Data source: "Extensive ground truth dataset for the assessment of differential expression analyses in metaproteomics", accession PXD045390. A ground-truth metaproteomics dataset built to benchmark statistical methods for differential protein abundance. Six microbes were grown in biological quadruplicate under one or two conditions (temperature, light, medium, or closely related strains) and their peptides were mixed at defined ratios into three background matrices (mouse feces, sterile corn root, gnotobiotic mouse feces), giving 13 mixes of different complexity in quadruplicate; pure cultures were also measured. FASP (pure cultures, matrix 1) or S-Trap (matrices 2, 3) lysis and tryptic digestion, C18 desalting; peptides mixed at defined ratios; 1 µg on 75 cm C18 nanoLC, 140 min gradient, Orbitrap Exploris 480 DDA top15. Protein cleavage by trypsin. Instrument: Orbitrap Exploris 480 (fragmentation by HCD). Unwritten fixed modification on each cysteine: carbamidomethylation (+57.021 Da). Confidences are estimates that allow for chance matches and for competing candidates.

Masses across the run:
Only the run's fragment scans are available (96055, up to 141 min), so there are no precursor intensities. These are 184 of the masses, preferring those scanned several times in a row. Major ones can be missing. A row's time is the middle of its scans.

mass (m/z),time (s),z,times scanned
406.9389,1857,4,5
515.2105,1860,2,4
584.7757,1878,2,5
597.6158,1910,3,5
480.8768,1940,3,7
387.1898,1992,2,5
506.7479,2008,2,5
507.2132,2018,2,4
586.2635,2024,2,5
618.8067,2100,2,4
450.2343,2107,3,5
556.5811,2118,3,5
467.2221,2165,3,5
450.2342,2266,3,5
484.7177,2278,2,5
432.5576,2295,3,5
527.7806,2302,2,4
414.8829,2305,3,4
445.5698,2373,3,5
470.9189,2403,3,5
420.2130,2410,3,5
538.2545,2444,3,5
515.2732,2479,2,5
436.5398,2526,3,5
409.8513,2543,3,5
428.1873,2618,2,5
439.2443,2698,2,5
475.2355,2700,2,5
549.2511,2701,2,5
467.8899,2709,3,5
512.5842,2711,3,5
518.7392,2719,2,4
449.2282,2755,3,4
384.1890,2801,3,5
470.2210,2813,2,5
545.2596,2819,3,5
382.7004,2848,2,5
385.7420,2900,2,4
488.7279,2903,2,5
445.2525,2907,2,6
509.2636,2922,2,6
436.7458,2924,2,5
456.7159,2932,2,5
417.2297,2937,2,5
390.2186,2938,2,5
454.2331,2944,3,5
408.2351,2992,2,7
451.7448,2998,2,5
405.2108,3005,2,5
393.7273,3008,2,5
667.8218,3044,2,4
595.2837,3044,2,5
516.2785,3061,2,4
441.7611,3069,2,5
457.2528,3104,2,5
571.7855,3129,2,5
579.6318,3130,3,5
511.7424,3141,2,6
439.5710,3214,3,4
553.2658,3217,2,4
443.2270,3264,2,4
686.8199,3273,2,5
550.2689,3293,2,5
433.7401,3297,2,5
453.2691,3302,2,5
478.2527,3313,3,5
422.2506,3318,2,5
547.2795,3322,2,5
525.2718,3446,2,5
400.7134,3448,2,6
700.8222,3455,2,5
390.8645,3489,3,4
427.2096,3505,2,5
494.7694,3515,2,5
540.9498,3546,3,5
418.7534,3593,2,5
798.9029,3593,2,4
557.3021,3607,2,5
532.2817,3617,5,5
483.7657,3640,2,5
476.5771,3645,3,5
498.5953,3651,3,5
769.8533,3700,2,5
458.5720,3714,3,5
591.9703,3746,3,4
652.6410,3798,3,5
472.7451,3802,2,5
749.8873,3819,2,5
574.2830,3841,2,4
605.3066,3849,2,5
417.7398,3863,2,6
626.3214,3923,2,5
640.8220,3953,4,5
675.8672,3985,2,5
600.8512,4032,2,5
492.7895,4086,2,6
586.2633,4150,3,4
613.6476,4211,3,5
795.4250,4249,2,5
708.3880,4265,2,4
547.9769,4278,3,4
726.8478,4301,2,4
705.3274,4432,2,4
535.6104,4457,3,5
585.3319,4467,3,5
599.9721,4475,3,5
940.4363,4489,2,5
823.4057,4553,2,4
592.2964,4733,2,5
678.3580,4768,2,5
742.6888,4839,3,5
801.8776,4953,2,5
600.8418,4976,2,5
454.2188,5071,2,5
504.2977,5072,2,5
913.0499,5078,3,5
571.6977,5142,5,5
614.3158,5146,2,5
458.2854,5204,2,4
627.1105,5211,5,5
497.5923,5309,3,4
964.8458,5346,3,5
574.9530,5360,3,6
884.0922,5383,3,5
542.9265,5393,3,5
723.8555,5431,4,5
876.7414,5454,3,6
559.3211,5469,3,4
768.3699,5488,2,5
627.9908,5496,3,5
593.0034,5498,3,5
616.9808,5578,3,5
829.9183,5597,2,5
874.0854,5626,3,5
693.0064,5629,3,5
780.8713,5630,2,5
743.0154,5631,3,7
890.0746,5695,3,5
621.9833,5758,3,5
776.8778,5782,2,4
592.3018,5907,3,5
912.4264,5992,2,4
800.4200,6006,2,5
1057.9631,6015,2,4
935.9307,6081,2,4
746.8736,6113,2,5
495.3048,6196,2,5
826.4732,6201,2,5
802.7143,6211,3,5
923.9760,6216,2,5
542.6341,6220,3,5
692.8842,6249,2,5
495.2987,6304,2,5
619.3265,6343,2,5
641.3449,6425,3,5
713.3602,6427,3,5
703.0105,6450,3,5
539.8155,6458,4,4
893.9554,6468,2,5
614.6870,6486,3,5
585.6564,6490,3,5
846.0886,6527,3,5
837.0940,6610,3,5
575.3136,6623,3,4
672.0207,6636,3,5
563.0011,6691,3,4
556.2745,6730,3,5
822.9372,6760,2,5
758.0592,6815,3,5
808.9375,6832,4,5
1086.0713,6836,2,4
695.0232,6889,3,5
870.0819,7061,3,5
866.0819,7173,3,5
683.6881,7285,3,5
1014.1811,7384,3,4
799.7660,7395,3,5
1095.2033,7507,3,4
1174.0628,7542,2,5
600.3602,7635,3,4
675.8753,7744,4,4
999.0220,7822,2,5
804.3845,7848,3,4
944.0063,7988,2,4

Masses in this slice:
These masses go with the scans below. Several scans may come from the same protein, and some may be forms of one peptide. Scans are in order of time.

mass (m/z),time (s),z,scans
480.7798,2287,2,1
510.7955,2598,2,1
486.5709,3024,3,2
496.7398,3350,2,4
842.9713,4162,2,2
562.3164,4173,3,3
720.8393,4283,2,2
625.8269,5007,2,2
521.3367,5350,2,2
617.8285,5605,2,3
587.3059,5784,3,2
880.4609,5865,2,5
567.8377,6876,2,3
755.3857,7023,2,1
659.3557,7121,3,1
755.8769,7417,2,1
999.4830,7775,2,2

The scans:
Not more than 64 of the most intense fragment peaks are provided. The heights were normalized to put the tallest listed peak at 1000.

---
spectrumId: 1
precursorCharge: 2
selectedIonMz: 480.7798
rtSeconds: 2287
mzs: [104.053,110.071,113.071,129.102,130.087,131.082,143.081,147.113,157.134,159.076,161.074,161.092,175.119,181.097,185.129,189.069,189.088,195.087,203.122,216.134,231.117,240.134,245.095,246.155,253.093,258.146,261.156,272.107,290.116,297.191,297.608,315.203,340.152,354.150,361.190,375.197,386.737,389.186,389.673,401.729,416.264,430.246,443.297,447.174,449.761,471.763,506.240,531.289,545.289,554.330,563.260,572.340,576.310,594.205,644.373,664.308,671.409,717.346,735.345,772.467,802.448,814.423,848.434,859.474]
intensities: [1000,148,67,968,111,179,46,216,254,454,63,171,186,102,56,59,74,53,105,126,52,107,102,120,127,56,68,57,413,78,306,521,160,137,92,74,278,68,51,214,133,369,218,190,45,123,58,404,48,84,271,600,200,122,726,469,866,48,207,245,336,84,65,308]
Fragment annotation: y1 = 175.119, y3 = 416.264, y4 = 531.289, y5 = 644.373, y6 = 772.467, y6^2+ = 386.737, b2 = 189.088, b5 = 545.289, a2 = 161.092
Shortlist:
1) TSKLDQLR (confidence 99%)
Protein: Transaldolase (tal, B5ZQY2, Rhizobium leguminosarum)
Probable co-eluting peptide: DHGHM[Oxidation]LATGMEAR/3 at m/z 481.21, with y2 = 246.155, b2 = 253.093, y3 = 375.197, b4 = 447.174, y4 = 506.240, y5 = 563.260, y6 = 664.308, y7 = 735.345, y8 = 848.434

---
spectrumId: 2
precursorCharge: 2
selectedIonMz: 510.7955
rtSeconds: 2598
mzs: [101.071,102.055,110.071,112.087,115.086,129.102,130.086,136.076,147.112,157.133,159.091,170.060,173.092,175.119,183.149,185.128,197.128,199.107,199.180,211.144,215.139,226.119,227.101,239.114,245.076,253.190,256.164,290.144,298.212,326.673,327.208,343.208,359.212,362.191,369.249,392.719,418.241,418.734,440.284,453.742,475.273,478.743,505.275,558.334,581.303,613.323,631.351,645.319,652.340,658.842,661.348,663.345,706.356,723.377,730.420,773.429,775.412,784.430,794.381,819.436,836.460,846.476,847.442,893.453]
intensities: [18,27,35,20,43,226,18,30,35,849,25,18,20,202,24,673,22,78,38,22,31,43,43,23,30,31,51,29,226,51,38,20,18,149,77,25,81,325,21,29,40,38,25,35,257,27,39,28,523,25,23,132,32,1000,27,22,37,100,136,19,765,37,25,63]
Fragment annotation: y1 = 175.119, y2 = 290.144, y3 = 418.241, y4 = 581.303, y5 = 652.340, y5^2+ = 326.673, y6 = 723.377, y6^2+ = 362.191, y7 = 836.460, y7^2+ = 418.734, y8^2+ = 475.273, b2 = 185.128, b3 = 298.212, b4 = 369.249, b5 = 440.284, b8 = 846.476, y6-NH3 = 706.356, y7-NH3 = 819.436, a2 = 157.133, int. IAA = 256.164, imm. R-NH3 = 112.087, imm. Y = 136.076
Shortlist:
1) AIIAAYKDR (confidence 99%)
Protein: a variant or close relative of Transaldolase (tal, B5ZQY2, Rhizobium leguminosarum)
Probable co-eluting peptide: KVMPVEYR/2 at m/z 511.28, with b3 = 359.212, y5 = 663.345, y6 = 794.381, b7 = 847.442, y7 = 893.453

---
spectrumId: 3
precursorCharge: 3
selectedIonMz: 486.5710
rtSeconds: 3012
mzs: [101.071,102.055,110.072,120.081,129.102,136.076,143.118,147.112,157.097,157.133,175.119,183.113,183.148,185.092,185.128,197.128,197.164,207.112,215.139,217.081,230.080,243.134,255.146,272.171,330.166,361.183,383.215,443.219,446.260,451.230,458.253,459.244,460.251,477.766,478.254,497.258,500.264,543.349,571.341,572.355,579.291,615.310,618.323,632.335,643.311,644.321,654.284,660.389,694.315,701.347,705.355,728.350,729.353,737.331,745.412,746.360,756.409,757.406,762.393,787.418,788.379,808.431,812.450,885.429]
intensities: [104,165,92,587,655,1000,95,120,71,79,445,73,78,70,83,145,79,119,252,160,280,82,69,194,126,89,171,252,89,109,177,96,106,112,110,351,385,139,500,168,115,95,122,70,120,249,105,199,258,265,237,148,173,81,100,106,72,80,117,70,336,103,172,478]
Fragment annotation: y1 = 175.119, y3 = 361.183, y4 = 460.251, y6 = 618.323, y7 = 705.355, b7 = 654.284, a1 = 101.071, precursor^2+ = 729.353, imm. E = 102.055
Shortlist:
1) QGGNPEAVSSAVADR (confidence 90%)
Protein: a variant or close relative of Transaldolase (tal, B5ZQY2, Rhizobium leguminosarum)

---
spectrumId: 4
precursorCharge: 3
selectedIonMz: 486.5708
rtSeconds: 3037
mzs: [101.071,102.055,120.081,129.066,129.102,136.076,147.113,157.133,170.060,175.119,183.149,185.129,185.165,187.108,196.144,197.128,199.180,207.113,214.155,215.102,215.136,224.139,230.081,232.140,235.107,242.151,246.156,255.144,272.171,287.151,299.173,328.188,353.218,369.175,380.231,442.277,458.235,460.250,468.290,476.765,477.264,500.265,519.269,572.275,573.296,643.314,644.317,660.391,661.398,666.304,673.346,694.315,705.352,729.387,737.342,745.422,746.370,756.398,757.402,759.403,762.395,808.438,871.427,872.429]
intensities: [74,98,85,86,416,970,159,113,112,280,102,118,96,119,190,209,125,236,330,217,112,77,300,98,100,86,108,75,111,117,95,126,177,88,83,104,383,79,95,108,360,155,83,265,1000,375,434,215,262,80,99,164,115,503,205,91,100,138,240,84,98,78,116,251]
The same precursor as scan 3 and at about the same time. The peaks in common include that scan's y1, y4 and y7.
Fragment annotation: y1 = 175.119, y4 = 460.250, y7 = 705.352, a1 = 101.071, imm. E = 102.055
Shortlist:
1) QGGNPEAVSSAVADR (confidence 60%)
Protein: a variant or close relative of Transaldolase (tal, B5ZQY2, Rhizobium leguminosarum), if the peptide is right
Probable co-eluting peptide: VDIANPEGR/2 at m/z 485.75, with b2 = 215.102, y2 = 232.140, b3 = 328.188, y4 = 458.235, y5 = 572.275, y6 = 643.314, y7 = 756.398, y8 = 871.427

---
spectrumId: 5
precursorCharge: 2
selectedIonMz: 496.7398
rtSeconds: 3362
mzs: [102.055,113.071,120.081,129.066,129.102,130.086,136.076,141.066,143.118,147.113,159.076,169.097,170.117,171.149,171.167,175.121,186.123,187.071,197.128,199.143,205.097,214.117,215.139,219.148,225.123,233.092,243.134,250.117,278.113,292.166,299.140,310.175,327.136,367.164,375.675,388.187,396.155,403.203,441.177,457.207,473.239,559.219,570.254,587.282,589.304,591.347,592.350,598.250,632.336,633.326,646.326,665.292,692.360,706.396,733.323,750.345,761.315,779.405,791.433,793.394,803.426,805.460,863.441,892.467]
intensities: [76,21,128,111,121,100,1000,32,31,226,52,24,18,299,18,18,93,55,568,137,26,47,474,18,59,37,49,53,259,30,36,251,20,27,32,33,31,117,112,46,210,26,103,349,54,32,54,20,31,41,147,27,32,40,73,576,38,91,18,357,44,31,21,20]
Fragment annotation: y1 = 147.113, y2 = 310.175, y3 = 473.239, y4 = 587.282, y5 = 750.345, y5^2+ = 375.675, b2 = 243.134, y1-H2O = 129.102, y1-NH3 = 130.086, y2-H2O = 292.166, y4-NH3 = 570.254, y5-NH3 = 733.323, y5-NH3^2+ = 367.164, b2-H2O = 225.123, b3-H2O = 388.187, b5-H2O = 665.292, a1 = 102.055, a2 = 215.139, int. YN-CO = 250.117, int. YN = 278.113, int. YY-CO = 299.140, int. YY = 327.136, int. YNY = 441.177, imm. Y = 136.076
Shortlist:
1) EIYNYYK (confidence 99%)
Protein: Transaldolase (tal, B5ZQY2, Rhizobium leguminosarum)
Probable co-eluting peptide: VVFGSVGGGGR/2 at m/z 496.27, with y1 = 175.121, b2 = 199.143, y5 = 403.203, y7 = 589.304, y8 = 646.326, y9 = 793.394, y10 = 892.467

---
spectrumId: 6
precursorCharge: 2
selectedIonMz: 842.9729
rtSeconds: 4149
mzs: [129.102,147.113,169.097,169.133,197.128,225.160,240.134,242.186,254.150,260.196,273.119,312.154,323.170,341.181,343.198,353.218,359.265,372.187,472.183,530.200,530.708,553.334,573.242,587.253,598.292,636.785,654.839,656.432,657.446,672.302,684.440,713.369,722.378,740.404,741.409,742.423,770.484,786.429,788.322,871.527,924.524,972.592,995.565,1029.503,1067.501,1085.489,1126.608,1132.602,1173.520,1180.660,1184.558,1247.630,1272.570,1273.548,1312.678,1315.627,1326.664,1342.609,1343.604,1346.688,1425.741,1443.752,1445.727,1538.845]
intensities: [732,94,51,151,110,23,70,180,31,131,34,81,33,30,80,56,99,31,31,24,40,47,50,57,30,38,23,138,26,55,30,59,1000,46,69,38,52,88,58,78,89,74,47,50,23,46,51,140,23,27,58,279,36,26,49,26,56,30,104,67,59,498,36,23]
Fragment annotation: y1 = 147.113, y2 = 260.196, y3 = 359.265, y6 = 656.432, y7 = 770.484, y8 = 871.527, y10 = 1132.602, y11 = 1247.630, y12 = 1346.688, y13 = 1443.752, y13^2+ = 722.378, y14^2+ = 786.429, b2 = 242.186, b5 = 553.334, b6 = 713.369, b9 = 1029.503, b12 = 1326.664, b13 = 1425.741, y1-H2O = 129.102, b2-NH3 = 225.160, b11-H2O^2+ = 598.292, b12-H2O^2+ = 654.839, int. PV-CO = 169.133, int. PV = 197.128, int. PVD = 312.154, int. PVDC = 472.183
Shortlist:
1) LKPVDCTTNPSIVLK (confidence 99%)
Protein: Transaldolase (tal, B5ZQY2, Rhizobium leguminosarum)

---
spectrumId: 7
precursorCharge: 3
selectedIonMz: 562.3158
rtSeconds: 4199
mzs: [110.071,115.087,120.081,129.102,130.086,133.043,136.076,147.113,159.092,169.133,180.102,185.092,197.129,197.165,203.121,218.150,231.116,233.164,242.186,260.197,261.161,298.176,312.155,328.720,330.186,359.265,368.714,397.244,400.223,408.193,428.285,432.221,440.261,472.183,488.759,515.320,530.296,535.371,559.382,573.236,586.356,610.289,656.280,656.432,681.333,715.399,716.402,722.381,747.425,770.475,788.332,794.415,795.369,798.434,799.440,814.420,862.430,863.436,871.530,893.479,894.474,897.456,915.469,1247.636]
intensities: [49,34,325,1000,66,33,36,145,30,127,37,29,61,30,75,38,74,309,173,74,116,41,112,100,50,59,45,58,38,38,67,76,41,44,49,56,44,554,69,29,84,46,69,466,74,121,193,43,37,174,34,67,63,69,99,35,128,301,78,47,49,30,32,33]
The same neutral mass as scan 6, in a different charge state. Recurring here: scan 6's y1, y2, y3, y6, y7, y8, y11 and y13^2+.
Fragment annotation: y1 = 147.113, y2 = 260.197, y3 = 359.265, y5 = 559.382, y6 = 656.432, y6^2+ = 328.720, y7 = 770.475, y8 = 871.530, y11 = 1247.636, y13^2+ = 722.381, b2 = 242.186, b7 = 814.420, b8 = 915.469, y1-H2O = 129.102, y1-NH3 = 130.086, b8-H2O = 897.456, int. PSI = 298.176, int. PVD = 312.155, int. PSIV = 397.244, int. PVDC = 472.183, int. PVDCT = 573.236, imm. C(cam) = 133.043
Shortlist:
1) LKPVDCTTNPSIVLK (confidence 99%)
Protein: Transaldolase (tal, B5ZQY2, Rhizobium leguminosarum)
Probable co-eluting peptide: FLM[Oxidation]EASPLAK/2 at m/z 561.80, with y2 = 218.150, b2 = 261.161, b3 = 408.193, y4 = 428.285, y5 = 515.320, y6 = 586.356, y7 = 715.399, y8 = 862.430

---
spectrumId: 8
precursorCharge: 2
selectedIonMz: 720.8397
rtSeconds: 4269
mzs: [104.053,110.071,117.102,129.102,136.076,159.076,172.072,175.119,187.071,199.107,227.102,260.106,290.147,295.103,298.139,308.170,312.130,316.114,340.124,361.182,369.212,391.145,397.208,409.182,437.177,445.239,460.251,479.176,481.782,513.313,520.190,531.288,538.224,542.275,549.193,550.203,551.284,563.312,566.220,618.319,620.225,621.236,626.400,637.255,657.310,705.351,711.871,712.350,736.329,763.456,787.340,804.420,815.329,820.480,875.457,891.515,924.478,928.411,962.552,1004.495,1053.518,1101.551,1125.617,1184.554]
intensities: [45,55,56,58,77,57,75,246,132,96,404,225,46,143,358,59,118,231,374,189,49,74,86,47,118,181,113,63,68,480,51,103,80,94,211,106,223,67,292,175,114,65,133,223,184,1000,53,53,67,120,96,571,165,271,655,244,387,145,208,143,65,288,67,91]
Compared with scan 3, this peptide measures about 17.03 Da lighter. The peaks in common include that scan's y1, y3, y4, y6 and y7. Moved by the same mass: scan 3's b7 to 637.255.
Fragment annotation: y1 = 175.119, y2 = 290.147, y3 = 361.182, y4 = 460.251, y5 = 531.288, y6 = 618.319, y7 = 705.351, y8 = 804.420, y9 = 875.457, y10 = 1004.495, y11 = 1101.551, y11^2+ = 551.284, b4 = 340.124, b5 = 437.177, b6 = 566.220, b7 = 637.255, b8 = 736.329, y11-H2O^2+ = 542.275, b6-NH3 = 549.193, b7-NH3 = 620.225, a4 = 312.130, a5 = 409.182, a6 = 538.224, int. SA = 159.076, int. GN = 172.072, int. AD = 187.071, int. PE-CO = 199.107, int. PE = 227.102, int. PEA = 298.139, int. PEAV = 397.208
Shortlist:
1) [Gln->pyro-Glu]-QGGNPEAVSSAVADR (confidence 99%)
Protein: a variant or close relative of Transaldolase (tal, B5ZQY2, Rhizobium leguminosarum)

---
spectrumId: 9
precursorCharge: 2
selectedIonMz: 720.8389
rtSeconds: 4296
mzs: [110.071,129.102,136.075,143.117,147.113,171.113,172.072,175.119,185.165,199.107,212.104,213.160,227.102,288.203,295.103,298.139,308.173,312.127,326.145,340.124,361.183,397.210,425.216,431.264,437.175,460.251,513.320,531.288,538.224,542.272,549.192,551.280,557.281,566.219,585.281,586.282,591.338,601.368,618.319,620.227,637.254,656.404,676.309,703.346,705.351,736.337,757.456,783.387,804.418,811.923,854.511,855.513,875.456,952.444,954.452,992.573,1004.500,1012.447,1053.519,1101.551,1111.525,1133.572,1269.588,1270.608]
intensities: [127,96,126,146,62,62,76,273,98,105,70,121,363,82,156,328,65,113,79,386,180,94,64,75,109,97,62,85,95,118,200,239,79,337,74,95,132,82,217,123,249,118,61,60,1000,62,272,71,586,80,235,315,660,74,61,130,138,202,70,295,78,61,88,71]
Same precursor as scan 8 and at about the same time. Recurring here: scan 8's y5, y6, y7, y8, y9, y10, y11 and y11^2+.
Fragment annotation: y1 = 175.119, y3 = 361.183, y4 = 460.251, y5 = 531.288, y6 = 618.319, y7 = 705.351, y8 = 804.418, y9 = 875.456, y10 = 1004.500, y11 = 1101.551, y11^2+ = 551.280, b4 = 340.124, b5 = 437.175, b6 = 566.219, b7 = 637.254, y11-H2O^2+ = 542.272, b6-NH3 = 549.192, b7-NH3 = 620.227, a4 = 312.127, a6 = 538.224, int. AV-CO = 143.117, int. AV = 171.113, int. GN = 172.072, int. PE-CO = 199.107, int. NP = 212.104, int. PE = 227.102, int. PEA = 298.139, int. GGNP = 326.145, int. PEAV = 397.210
Shortlist:
1) [Gln->pyro-Glu]-QGGNPEAVSSAVADR (confidence 99%)
Protein: a variant or close relative of Transaldolase (tal, B5ZQY2, Rhizobium leguminosarum)

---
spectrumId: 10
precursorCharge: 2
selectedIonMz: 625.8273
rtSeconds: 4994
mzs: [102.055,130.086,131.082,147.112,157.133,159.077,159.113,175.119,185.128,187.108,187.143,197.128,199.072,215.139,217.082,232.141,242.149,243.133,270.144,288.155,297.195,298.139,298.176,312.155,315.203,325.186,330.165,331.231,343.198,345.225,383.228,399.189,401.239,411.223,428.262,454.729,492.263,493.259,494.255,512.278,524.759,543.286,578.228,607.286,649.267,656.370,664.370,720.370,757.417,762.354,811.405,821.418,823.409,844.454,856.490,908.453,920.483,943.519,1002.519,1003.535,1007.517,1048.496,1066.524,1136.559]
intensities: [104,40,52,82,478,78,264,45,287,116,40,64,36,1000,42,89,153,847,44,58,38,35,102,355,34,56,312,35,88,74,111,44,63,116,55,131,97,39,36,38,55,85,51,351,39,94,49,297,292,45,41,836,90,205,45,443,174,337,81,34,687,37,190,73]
Fragment annotation: y1 = 147.112, y3 = 331.231, y6 = 664.370, y7 = 811.405, y8 = 908.453, y8^2+ = 454.729, y10 = 1066.524, b2 = 185.128, b3 = 242.149, b4 = 343.198, y1-NH3 = 130.086, y8-CH4SO = 844.454, y10-CH4SO = 1002.519, y10-H2O^2+ = 524.759, b4-H2O = 325.186, a2 = 157.133, a4 = 315.203, int. PM[Oxidation]FAD = 578.228, int. PM[Oxidation]FADA = 649.267
Shortlist:
1) ALGTPM[Oxidation]FADAIK (confidence 95%)
Protein: Transaldolase (tal, B5ZQY2, Rhizobium leguminosarum)
Probable co-eluting peptide: LESVTLDM[Oxidation]LGR/2 at m/z 625.33, with y1 = 175.119, y2 = 232.141, b2 = 243.133, b3 = 330.165, y3 = 345.225, y4 = 492.263, y5 = 607.286, y6 = 720.370, y7 = 821.418, y8 = 920.483, y9 = 1007.517, y10 = 1136.559

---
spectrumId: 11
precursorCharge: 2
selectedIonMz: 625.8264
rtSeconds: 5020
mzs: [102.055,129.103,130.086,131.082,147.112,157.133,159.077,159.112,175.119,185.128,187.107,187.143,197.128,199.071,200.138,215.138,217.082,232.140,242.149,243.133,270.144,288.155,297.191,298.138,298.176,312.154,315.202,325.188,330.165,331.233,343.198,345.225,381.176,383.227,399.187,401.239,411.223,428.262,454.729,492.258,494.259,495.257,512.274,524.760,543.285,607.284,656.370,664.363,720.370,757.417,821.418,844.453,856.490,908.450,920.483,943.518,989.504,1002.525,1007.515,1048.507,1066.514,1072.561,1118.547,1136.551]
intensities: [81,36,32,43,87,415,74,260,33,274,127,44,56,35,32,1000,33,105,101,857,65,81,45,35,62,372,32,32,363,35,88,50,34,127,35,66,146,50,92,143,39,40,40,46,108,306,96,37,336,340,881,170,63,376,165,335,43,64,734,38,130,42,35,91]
Fragment annotation: y1 = 175.119, y2 = 232.140, y3 = 345.225, y4 = 492.258, y5 = 607.284, y6 = 720.370, y7 = 821.418, y8 = 920.483, y9 = 1007.515, y10 = 1136.551, b2 = 243.133, b3 = 330.165, y4-CH4SO = 428.262, y5-CH4SO = 543.285, y6-CH4SO = 656.370, y7-CH4SO = 757.417, y8-CH4SO = 856.490, y9-CH4SO = 943.518, y9-H2O = 989.504, y9-H2O^2+ = 495.257, y10-CH4SO = 1072.561, y10-H2O = 1118.547, b3-H2O = 312.154, b4-H2O = 411.223, b5-H2O = 512.274, a2 = 215.138, int. SV-CO = 159.112, int. SV = 187.107, int. ES-H2O = 199.071, int. ES = 217.082, int. SVT-H2O = 270.144, int. SVT = 288.155, int. SVTL = 401.239, imm. E = 102.055
Shortlist:
1) LESVTLDM[Oxidation]LGR picked at isotope +1 (confidence 90%)
Protein: Chaperonin GroEL 1 (groEL1, Q1MKX4, Rhizobium johnstonii) (or a close relative)
Probable co-eluting peptide: ALGTPM[Oxidation]FADAIK/2 at m/z 625.83, with y1 = 147.112, b2 = 185.128, b3 = 242.149, y3 = 331.233, b4 = 343.198, y6 = 664.363, y8 = 908.450, y10 = 1066.514

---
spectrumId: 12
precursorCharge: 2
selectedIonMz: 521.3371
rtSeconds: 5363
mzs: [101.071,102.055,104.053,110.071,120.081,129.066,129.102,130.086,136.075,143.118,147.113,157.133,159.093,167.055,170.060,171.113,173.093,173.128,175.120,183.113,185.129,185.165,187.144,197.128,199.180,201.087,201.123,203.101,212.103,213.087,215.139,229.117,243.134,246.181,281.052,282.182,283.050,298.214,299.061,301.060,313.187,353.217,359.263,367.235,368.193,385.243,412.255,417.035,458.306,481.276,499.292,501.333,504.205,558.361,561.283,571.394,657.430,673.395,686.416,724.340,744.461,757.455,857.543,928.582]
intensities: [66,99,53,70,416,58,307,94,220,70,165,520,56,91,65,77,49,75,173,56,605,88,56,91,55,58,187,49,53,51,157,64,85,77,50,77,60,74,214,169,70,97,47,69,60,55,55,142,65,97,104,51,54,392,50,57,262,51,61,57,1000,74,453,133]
Fragment annotation: y1 = 147.113, y2 = 246.181, y3 = 359.263, y6 = 558.361, y7 = 657.430, y8 = 744.461, y9 = 857.543, y10 = 928.582, b2 = 185.129, b3 = 298.214, b4 = 385.243, y1-H2O = 129.102, y1-NH3 = 130.086, b4-H2O = 367.235, a2 = 157.133, int. GA-CO = 101.071, int. GA = 129.066, int. IS-CO = 173.128, int. IS-H2O = 183.113, int. IS = 201.123, int. GAAL = 313.187
Shortlist:
1) LAISVGAALVK (confidence 99%)
Protein: Transaldolase (tal, B5ZQY2, Rhizobium leguminosarum)

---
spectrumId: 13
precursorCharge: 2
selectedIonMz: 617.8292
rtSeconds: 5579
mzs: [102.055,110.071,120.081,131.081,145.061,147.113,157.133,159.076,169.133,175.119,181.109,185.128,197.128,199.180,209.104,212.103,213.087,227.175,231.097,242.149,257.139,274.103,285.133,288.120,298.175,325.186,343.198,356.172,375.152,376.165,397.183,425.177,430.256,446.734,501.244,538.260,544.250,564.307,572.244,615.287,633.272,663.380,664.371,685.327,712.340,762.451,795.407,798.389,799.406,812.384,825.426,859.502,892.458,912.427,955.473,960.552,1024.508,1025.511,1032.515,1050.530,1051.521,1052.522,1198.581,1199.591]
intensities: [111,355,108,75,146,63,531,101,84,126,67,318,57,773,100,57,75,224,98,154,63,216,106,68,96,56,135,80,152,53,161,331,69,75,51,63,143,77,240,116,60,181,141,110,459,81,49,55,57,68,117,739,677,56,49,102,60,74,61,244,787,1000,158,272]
Relative to scan 10, this peptide measures about 16.00 Da lighter. The peaks in common include scan 10's b2, b3, b4, y1 and y6. Shifted by that mass, divided by the ion's charge: that scan's y7 to 795.407, y8 to 892.458, y8^2+ to 446.734, y10 to 1050.530.
Fragment annotation: y1 = 147.113, y6 = 664.371, y7 = 795.407, y8 = 892.458, y8^2+ = 446.734, y10 = 1050.530, b2 = 185.128, b3 = 242.149, b4 = 343.198, y10-H2O = 1032.515, b4-H2O = 325.186, a2 = 157.133, int. PMFADA = 633.272, imm. F = 120.081
Shortlist:
1) ALGTPMFADAIK (confidence 99%)
Protein: Transaldolase (tal, B5ZQY2, Rhizobium leguminosarum)
Probable co-eluting peptide: ILSEAHFPELPNYYR/3 at m/z 616.98, with y1 = 175.119, b2 = 227.175, y3 = 501.244, y4 = 615.287, y5 = 712.340, y6 = 825.426, b9 = 1024.508, y8 = 1051.521, y9 = 1198.581

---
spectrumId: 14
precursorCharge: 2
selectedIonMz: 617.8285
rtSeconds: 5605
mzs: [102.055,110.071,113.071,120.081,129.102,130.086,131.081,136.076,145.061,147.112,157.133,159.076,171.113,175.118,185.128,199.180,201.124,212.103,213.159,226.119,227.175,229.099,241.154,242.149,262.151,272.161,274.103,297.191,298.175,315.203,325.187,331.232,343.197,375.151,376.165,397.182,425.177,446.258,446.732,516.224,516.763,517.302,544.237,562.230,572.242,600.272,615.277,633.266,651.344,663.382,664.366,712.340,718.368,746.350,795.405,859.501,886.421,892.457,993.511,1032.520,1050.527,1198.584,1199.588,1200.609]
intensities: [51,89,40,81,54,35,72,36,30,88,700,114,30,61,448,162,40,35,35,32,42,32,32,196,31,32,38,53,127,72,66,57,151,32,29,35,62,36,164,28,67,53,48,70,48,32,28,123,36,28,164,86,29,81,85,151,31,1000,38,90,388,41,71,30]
The same precursor as scan 13 and at about the same time. Recurring here: scan 13's b3, b4, y1, y6, y7, y8, y8^2+ and y10.
Fragment annotation: y1 = 147.112, y3 = 331.232, y4 = 446.258, y5 = 517.302, y6 = 664.366, y7 = 795.405, y8 = 892.457, y8^2+ = 446.732, y9 = 993.511, y10 = 1050.527, b2 = 185.128, b3 = 242.149, b4 = 343.197, y1-H2O = 129.102, y1-NH3 = 130.086, y10-H2O = 1032.520, y10-H2O^2+ = 516.763, b4-H2O = 325.187, a2 = 157.133, a4 = 315.203, int. GT-CO = 131.081, int. GT = 159.076, int. LG = 171.113, int. PM = 229.099, int. LGT = 272.161, int. PMF = 376.165, int. PMFAD = 562.230, int. PMFADA = 633.266, imm. F = 120.081
Shortlist:
1) ALGTPMFADAIK (confidence 99%)
Protein: Transaldolase (tal, B5ZQY2, Rhizobium leguminosarum)

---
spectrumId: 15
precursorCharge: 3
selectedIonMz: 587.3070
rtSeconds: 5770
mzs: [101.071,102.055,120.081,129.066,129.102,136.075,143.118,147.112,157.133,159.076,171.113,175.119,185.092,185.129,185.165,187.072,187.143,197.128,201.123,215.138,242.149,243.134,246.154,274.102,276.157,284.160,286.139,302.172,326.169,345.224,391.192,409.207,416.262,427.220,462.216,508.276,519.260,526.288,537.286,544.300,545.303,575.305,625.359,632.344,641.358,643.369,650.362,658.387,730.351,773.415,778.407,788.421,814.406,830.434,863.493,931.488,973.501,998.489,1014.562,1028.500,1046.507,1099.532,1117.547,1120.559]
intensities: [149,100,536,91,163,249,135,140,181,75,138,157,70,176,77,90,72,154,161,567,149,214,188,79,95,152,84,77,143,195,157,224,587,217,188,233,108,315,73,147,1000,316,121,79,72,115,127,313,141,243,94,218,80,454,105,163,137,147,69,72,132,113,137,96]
Fragment annotation: y1 = 175.119, y2 = 246.154, y3 = 345.224, y4 = 416.262, y5 = 545.303, y6 = 658.387, y7 = 773.415, y8 = 830.434, y9 = 931.488, y10 = 1046.507, y11 = 1117.547, b2 = 243.134, b5 = 544.300, b6 = 643.369, y6-NH3 = 641.358, y10-H2O = 1028.500, y11-H2O = 1099.532, b3-H2O = 326.169, b4-H2O = 427.220, b5-H2O = 526.288, b6-H2O = 625.359, a1 = 102.055, a2 = 215.138, int. VA-CO = 143.118, int. TG = 159.076, int. VA = 171.113, int. AD = 187.072, int. TV = 201.123, int. AVA = 242.149, int. DTG = 274.102, int. TTV-H2O = 284.160, int. VAD = 286.139, int. TTV = 302.172
Shortlist:
1) EITTVVADTGDIEAVAR (confidence 99%)
Protein: Transaldolase (tal, B5ZQY2, Rhizobium leguminosarum)

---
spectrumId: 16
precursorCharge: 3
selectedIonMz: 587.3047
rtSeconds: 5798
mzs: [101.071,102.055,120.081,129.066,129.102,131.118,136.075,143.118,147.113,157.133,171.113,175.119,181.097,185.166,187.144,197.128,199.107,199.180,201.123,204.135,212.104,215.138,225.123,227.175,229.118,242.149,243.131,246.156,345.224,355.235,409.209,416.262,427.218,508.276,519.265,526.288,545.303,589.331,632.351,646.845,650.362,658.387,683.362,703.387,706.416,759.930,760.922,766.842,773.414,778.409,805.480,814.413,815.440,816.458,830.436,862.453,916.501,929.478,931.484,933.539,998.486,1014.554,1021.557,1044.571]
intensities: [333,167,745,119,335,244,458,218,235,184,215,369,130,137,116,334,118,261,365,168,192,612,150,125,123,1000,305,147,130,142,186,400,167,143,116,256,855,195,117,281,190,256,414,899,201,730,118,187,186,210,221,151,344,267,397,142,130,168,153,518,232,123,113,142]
Same precursor as scan 15 and at about the same time. Recurring here: scan 15's y2, y3, y4, y5, y6, y7, y8 and y9.
Fragment annotation: y1 = 175.119, y2 = 246.156, y3 = 345.224, y4 = 416.262, y5 = 545.303, y6 = 658.387, y7 = 773.414, y8 = 830.436, y9 = 931.484, b2 = 243.131, b2-H2O = 225.123, b4-H2O = 427.218, b5-H2O = 526.288, a1 = 102.055, a2 = 215.138
Shortlist:
1) EITTVVADTGDIEAVAR (confidence 99%)
Protein: Transaldolase (tal, B5ZQY2, Rhizobium leguminosarum)
Probable co-eluting peptide: GALLLDRPLQPPQWR/3 at m/z 587.34, with b2 = 129.066, b3 = 242.149, b4 = 355.235, y5 = 683.362, y8 = 1021.557

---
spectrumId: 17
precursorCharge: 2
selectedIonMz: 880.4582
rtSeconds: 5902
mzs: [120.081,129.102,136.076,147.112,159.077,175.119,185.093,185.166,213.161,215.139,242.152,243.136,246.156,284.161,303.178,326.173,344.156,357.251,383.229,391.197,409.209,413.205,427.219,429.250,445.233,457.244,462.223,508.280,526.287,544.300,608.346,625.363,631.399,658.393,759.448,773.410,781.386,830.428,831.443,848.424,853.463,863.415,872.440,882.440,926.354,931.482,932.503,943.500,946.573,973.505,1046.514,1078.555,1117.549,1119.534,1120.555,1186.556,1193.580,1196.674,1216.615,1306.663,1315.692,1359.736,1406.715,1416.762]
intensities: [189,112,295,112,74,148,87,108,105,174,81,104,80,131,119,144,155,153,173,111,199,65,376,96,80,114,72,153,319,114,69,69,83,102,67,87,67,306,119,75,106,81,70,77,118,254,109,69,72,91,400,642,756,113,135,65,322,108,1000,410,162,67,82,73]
Same neutral mass as scan 15, at another charge, but 2 min later. The peaks in common include scan 15's y1, y2, y6, y7, y8, y9, y10 and y11.
Fragment annotation: y1 = 175.119, y2 = 246.156, y6 = 658.393, y7 = 773.410, y8 = 830.428, y9 = 931.482, y10 = 1046.514, y11 = 1117.549, y12 = 1216.615, y13 = 1315.692, b2 = 243.136, b4 = 445.233, b5 = 544.300, y9-H2O^2+ = 457.244, b3-H2O = 326.173, b4-H2O = 427.219, b5-H2O = 526.287, b6-H2O = 625.363, a2 = 215.139, int. TG = 159.077, int. AVA = 242.152
Shortlist:
1) EITTVVADTGDIEAVAR (confidence 99%)
Protein: Transaldolase (tal, B5ZQY2, Rhizobium leguminosarum)

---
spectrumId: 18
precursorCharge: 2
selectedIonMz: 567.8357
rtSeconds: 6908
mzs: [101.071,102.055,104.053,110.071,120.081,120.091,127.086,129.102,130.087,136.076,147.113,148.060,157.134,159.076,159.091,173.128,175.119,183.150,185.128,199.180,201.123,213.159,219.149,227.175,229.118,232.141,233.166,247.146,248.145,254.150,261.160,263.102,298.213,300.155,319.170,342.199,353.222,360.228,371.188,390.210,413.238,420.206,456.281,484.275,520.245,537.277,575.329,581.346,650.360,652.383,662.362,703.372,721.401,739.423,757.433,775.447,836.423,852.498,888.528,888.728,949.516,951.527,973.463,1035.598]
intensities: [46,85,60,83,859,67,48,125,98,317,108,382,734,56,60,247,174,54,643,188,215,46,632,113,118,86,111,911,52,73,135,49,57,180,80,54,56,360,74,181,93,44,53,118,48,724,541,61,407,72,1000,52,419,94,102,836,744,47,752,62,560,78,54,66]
Fragment annotation: y1 = 175.119, y2 = 232.141, y5 = 575.329, y6 = 662.362, y7 = 775.447, y8 = 888.528, y9 = 1035.598, b2 = 247.146, b3 = 360.228, y7-H2O = 757.433, a2 = 219.149, int. IS-CO = 173.128, int. LI-CO = 199.180, int. IS = 201.123, int. LI = 227.175, int. FL-CO = 233.166, int. FL = 261.160, imm. F = 120.081
Shortlist:
1) VFLISPFVGR (confidence 99%)
Protein: Transaldolase (tal, B5ZQY2, Rhizobium leguminosarum) (or a close relative)
Probable co-eluting peptide: ALLDAIFASGR/2 at m/z 567.32, with b2 = 185.128, b3 = 298.213, y3 = 319.170, y4 = 390.210, b4 = 413.238, b5 = 484.275, y5 = 537.277, y6 = 650.360, y7 = 721.401, y8 = 836.423, y9 = 949.516

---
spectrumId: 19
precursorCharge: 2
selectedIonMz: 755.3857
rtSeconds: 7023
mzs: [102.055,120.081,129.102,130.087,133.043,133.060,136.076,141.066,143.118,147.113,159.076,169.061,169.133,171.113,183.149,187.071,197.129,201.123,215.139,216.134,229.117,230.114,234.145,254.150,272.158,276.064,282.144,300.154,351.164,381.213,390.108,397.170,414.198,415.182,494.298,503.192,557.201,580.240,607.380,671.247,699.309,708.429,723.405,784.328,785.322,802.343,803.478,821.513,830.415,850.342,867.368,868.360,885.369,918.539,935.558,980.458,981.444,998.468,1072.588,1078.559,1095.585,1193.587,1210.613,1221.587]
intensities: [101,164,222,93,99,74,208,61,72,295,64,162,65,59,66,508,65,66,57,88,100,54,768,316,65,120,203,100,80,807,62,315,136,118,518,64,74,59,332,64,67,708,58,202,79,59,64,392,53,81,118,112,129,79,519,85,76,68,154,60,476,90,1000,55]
Fragment annotation: y1 = 147.113, y2 = 234.145, y3 = 381.213, y4 = 494.298, y5 = 607.380, y6 = 708.429, y7 = 821.513, y8 = 935.558, y9 = 1095.585, y10 = 1210.613, b2 = 187.071, b3 = 300.154, b4 = 415.182, b7 = 802.343, y1-H2O = 129.102, y1-NH3 = 130.087, y2-H2O = 216.134, y9-NH3 = 1078.559, y10-NH3 = 1193.587, b2-H2O = 169.061, b3-H2O = 282.144, b4-H2O = 397.170, b5-H2O = 557.201, b6-H2O = 671.247, b7-H2O = 784.328, b8-H2O = 885.369, b9-H2O = 998.468, a1 = 102.055, a2 = 159.076, a3 = 272.158, int. GI-CO = 143.118, int. GI = 171.113, int. LT-H2O = 197.129, int. ID-CO = 201.123, int. LT = 215.139, int. ID = 229.117, int. DC = 276.064, int. DCN = 390.108, int. IDCN = 503.192, imm. F = 120.081, imm. C(cam) = 133.043
Shortlist:
1) EGIDCNLTLLFSK (confidence 99%)
Protein: Transaldolase (tal, B5ZQY2, Rhizobium leguminosarum)

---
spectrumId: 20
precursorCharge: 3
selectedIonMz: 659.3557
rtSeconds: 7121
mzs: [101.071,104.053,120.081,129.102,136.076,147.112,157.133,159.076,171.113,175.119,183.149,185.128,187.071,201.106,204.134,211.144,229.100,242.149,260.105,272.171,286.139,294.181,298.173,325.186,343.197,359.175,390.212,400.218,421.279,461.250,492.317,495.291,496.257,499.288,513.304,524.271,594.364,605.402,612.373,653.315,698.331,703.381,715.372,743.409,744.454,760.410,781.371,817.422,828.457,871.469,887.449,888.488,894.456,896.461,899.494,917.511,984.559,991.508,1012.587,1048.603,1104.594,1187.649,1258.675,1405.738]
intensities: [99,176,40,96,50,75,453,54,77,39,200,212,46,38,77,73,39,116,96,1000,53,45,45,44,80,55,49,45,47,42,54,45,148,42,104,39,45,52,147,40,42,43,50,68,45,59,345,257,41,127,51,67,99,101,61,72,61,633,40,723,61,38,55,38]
Compared with scan 13, the neutral mass is about 741.40 Da heavier. Shared peaks include scan 13's b2, b3, b4 and y1. Shifted by that mass, divided by the ion's charge: that scan's y8^2+ to 817.422 (y15^2+ here).
Fragment annotation: y1 = 147.112, y2 = 204.134, y3 = 390.212, y4 = 461.250, y8 = 888.488, y11 = 1187.649, y12 = 1258.675, y13 = 1405.738, y13^2+ = 703.381, y15^2+ = 817.422, y17^2+ = 896.461, b2 = 185.128, b3 = 242.149, b4 = 343.197, y1-H2O = 129.102, y8-NH3 = 871.469, y17-H2O^2+ = 887.449, b4-H2O = 325.186, a2 = 157.133, imm. M = 104.053, imm. F = 120.081
Shortlist:
1) ALGTPMFADAIKEAVAWGK (confidence 90%)
Protein: Transaldolase (tal, B5ZQY2, Rhizobium leguminosarum)
Probable co-eluting peptide: LGATAVVMQLPIGAETEFK/3 at m/z 659.02, with b2 = 171.113, y2 = 294.181, b6 = 513.304, y4 = 524.271, b7 = 612.373, y5 = 653.315, b8 = 743.409, y7 = 781.371, y8 = 894.456, b10 = 984.559, y9 = 991.508, y10 = 1104.594

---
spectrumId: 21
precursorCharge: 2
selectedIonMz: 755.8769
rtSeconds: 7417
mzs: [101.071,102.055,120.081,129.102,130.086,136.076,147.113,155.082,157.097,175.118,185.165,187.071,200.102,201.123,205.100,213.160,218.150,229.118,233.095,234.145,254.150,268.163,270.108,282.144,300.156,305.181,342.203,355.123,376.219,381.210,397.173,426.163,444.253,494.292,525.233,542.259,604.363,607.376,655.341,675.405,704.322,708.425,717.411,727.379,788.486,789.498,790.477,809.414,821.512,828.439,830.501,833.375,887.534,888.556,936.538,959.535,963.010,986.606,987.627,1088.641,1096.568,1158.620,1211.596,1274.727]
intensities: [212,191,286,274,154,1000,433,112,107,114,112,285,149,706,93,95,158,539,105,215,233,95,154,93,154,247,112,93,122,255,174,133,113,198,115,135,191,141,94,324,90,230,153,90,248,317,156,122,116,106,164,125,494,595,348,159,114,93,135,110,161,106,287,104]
Against scan 19, the neutral mass is about 0.98 Da heavier. Shared peaks include scan 19's b3, y1, y2, y3, y4, y5, y6 and y7. Moved by the same mass: that scan's y8 to 936.538, y9 to 1096.568, y10 to 1211.596.
Fragment annotation: y1 = 147.113, y2 = 234.145, y3 = 381.210, y4 = 494.292, y5 = 607.376, y6 = 708.425, y7 = 821.512, y8 = 936.538, y9 = 1096.568, y10 = 1211.596, b2 = 187.071, b3 = 300.156, y1-H2O = 129.102, y1-NH3 = 130.086, b3-H2O = 282.144, b4-H2O = 397.173, a1 = 102.055, imm. F = 120.081
Shortlist:
1) EGIDCN[Deamidated]LTLLFSK (confidence 99%)
Protein: Transaldolase (tal, B5ZQY2, Rhizobium leguminosarum)

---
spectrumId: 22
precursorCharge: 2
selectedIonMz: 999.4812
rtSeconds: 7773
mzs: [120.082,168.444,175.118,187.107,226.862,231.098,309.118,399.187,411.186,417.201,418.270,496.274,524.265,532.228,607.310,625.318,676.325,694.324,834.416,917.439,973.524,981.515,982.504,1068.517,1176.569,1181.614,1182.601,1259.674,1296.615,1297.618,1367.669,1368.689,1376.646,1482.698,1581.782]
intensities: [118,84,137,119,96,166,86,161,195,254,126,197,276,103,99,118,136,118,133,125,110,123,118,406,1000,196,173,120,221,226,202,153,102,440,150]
Fragment annotation: y4 = 418.270, y8 = 834.416, y10 = 1068.517, y11 = 1181.614, y12 = 1296.615, y13 = 1367.669, y14 = 1482.698, y15 = 1581.782, b2 = 187.107, b4 = 417.201, b4-H2O = 399.187, imm. F = 120.082, y12 iso1 = 1297.618
Shortlist:
1) VSTEVDADLSFDTEASLAK (confidence 99%)
Protein: Transaldolase (tal, B5ZQY2, Rhizobium leguminosarum)

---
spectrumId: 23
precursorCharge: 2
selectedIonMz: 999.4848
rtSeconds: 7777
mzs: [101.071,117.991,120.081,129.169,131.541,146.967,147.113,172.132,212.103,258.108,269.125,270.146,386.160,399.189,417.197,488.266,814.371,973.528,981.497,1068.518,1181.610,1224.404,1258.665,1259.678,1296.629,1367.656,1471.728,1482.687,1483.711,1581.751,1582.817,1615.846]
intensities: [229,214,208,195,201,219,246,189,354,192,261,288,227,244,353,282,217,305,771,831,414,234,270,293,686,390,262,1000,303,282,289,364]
The same precursor as scan 22 and at about the same time. Shared peaks include that scan's b4, y10, y11, y12, y13, y14 and y15.
Fragment annotation: y1 = 147.113, y9 = 981.497, y10 = 1068.518, y11 = 1181.610, y12 = 1296.629, y13 = 1367.656, y14 = 1482.687, y15 = 1581.751, b4 = 417.197, b3-H2O = 270.146, b4-H2O = 399.189, imm. F = 120.081
Shortlist:
1) VSTEVDADLSFDTEASLAK (confidence 90%)
Protein: Transaldolase (tal, B5ZQY2, Rhizobium leguminosarum)

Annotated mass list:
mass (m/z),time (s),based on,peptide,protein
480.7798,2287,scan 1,TSKLDQLR,tal
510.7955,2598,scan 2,AIIAAYKDR,a variant or close relative of tal
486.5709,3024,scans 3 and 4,QGGNPEAVSSAVADR,a variant or close relative of tal
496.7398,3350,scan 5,EIYNYYK,tal
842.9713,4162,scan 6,LKPVDCTTNPSIVLK,tal
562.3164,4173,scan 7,LKPVDCTTNPSIVLK,tal
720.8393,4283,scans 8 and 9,[Gln->pyro-Glu]-QGGNPEAVSSAVADR,a variant or close relative of tal
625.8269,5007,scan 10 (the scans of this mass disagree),ALGTPM[Oxidation]FADAIK,tal
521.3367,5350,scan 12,LAISVGAALVK,tal
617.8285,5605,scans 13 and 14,ALGTPMFADAIK,tal
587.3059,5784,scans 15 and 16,EITTVVADTGDIEAVAR,tal
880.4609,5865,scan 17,EITTVVADTGDIEAVAR,tal
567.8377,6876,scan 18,VFLISPFVGR,tal (or a close relative)
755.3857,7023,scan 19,EGIDCNLTLLFSK,tal
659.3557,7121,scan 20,ALGTPMFADAIKEAVAWGK,tal
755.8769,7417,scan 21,EGIDCN[Deamidated]LTLLFSK,tal
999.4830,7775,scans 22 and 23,VSTEVDADLSFDTEASLAK,tal

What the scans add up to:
- Scans 1, 2, 3, 5, 6, 7, 8, 9, 10, 12, 13, 14, 15, 16, 17, 18, 19, 20, 21, 22 and 23: 12 peptides of Transaldolase (tal, B5ZQY2, Rhizobium leguminosarum) or of its close relatives. Scan 4 may belong here too.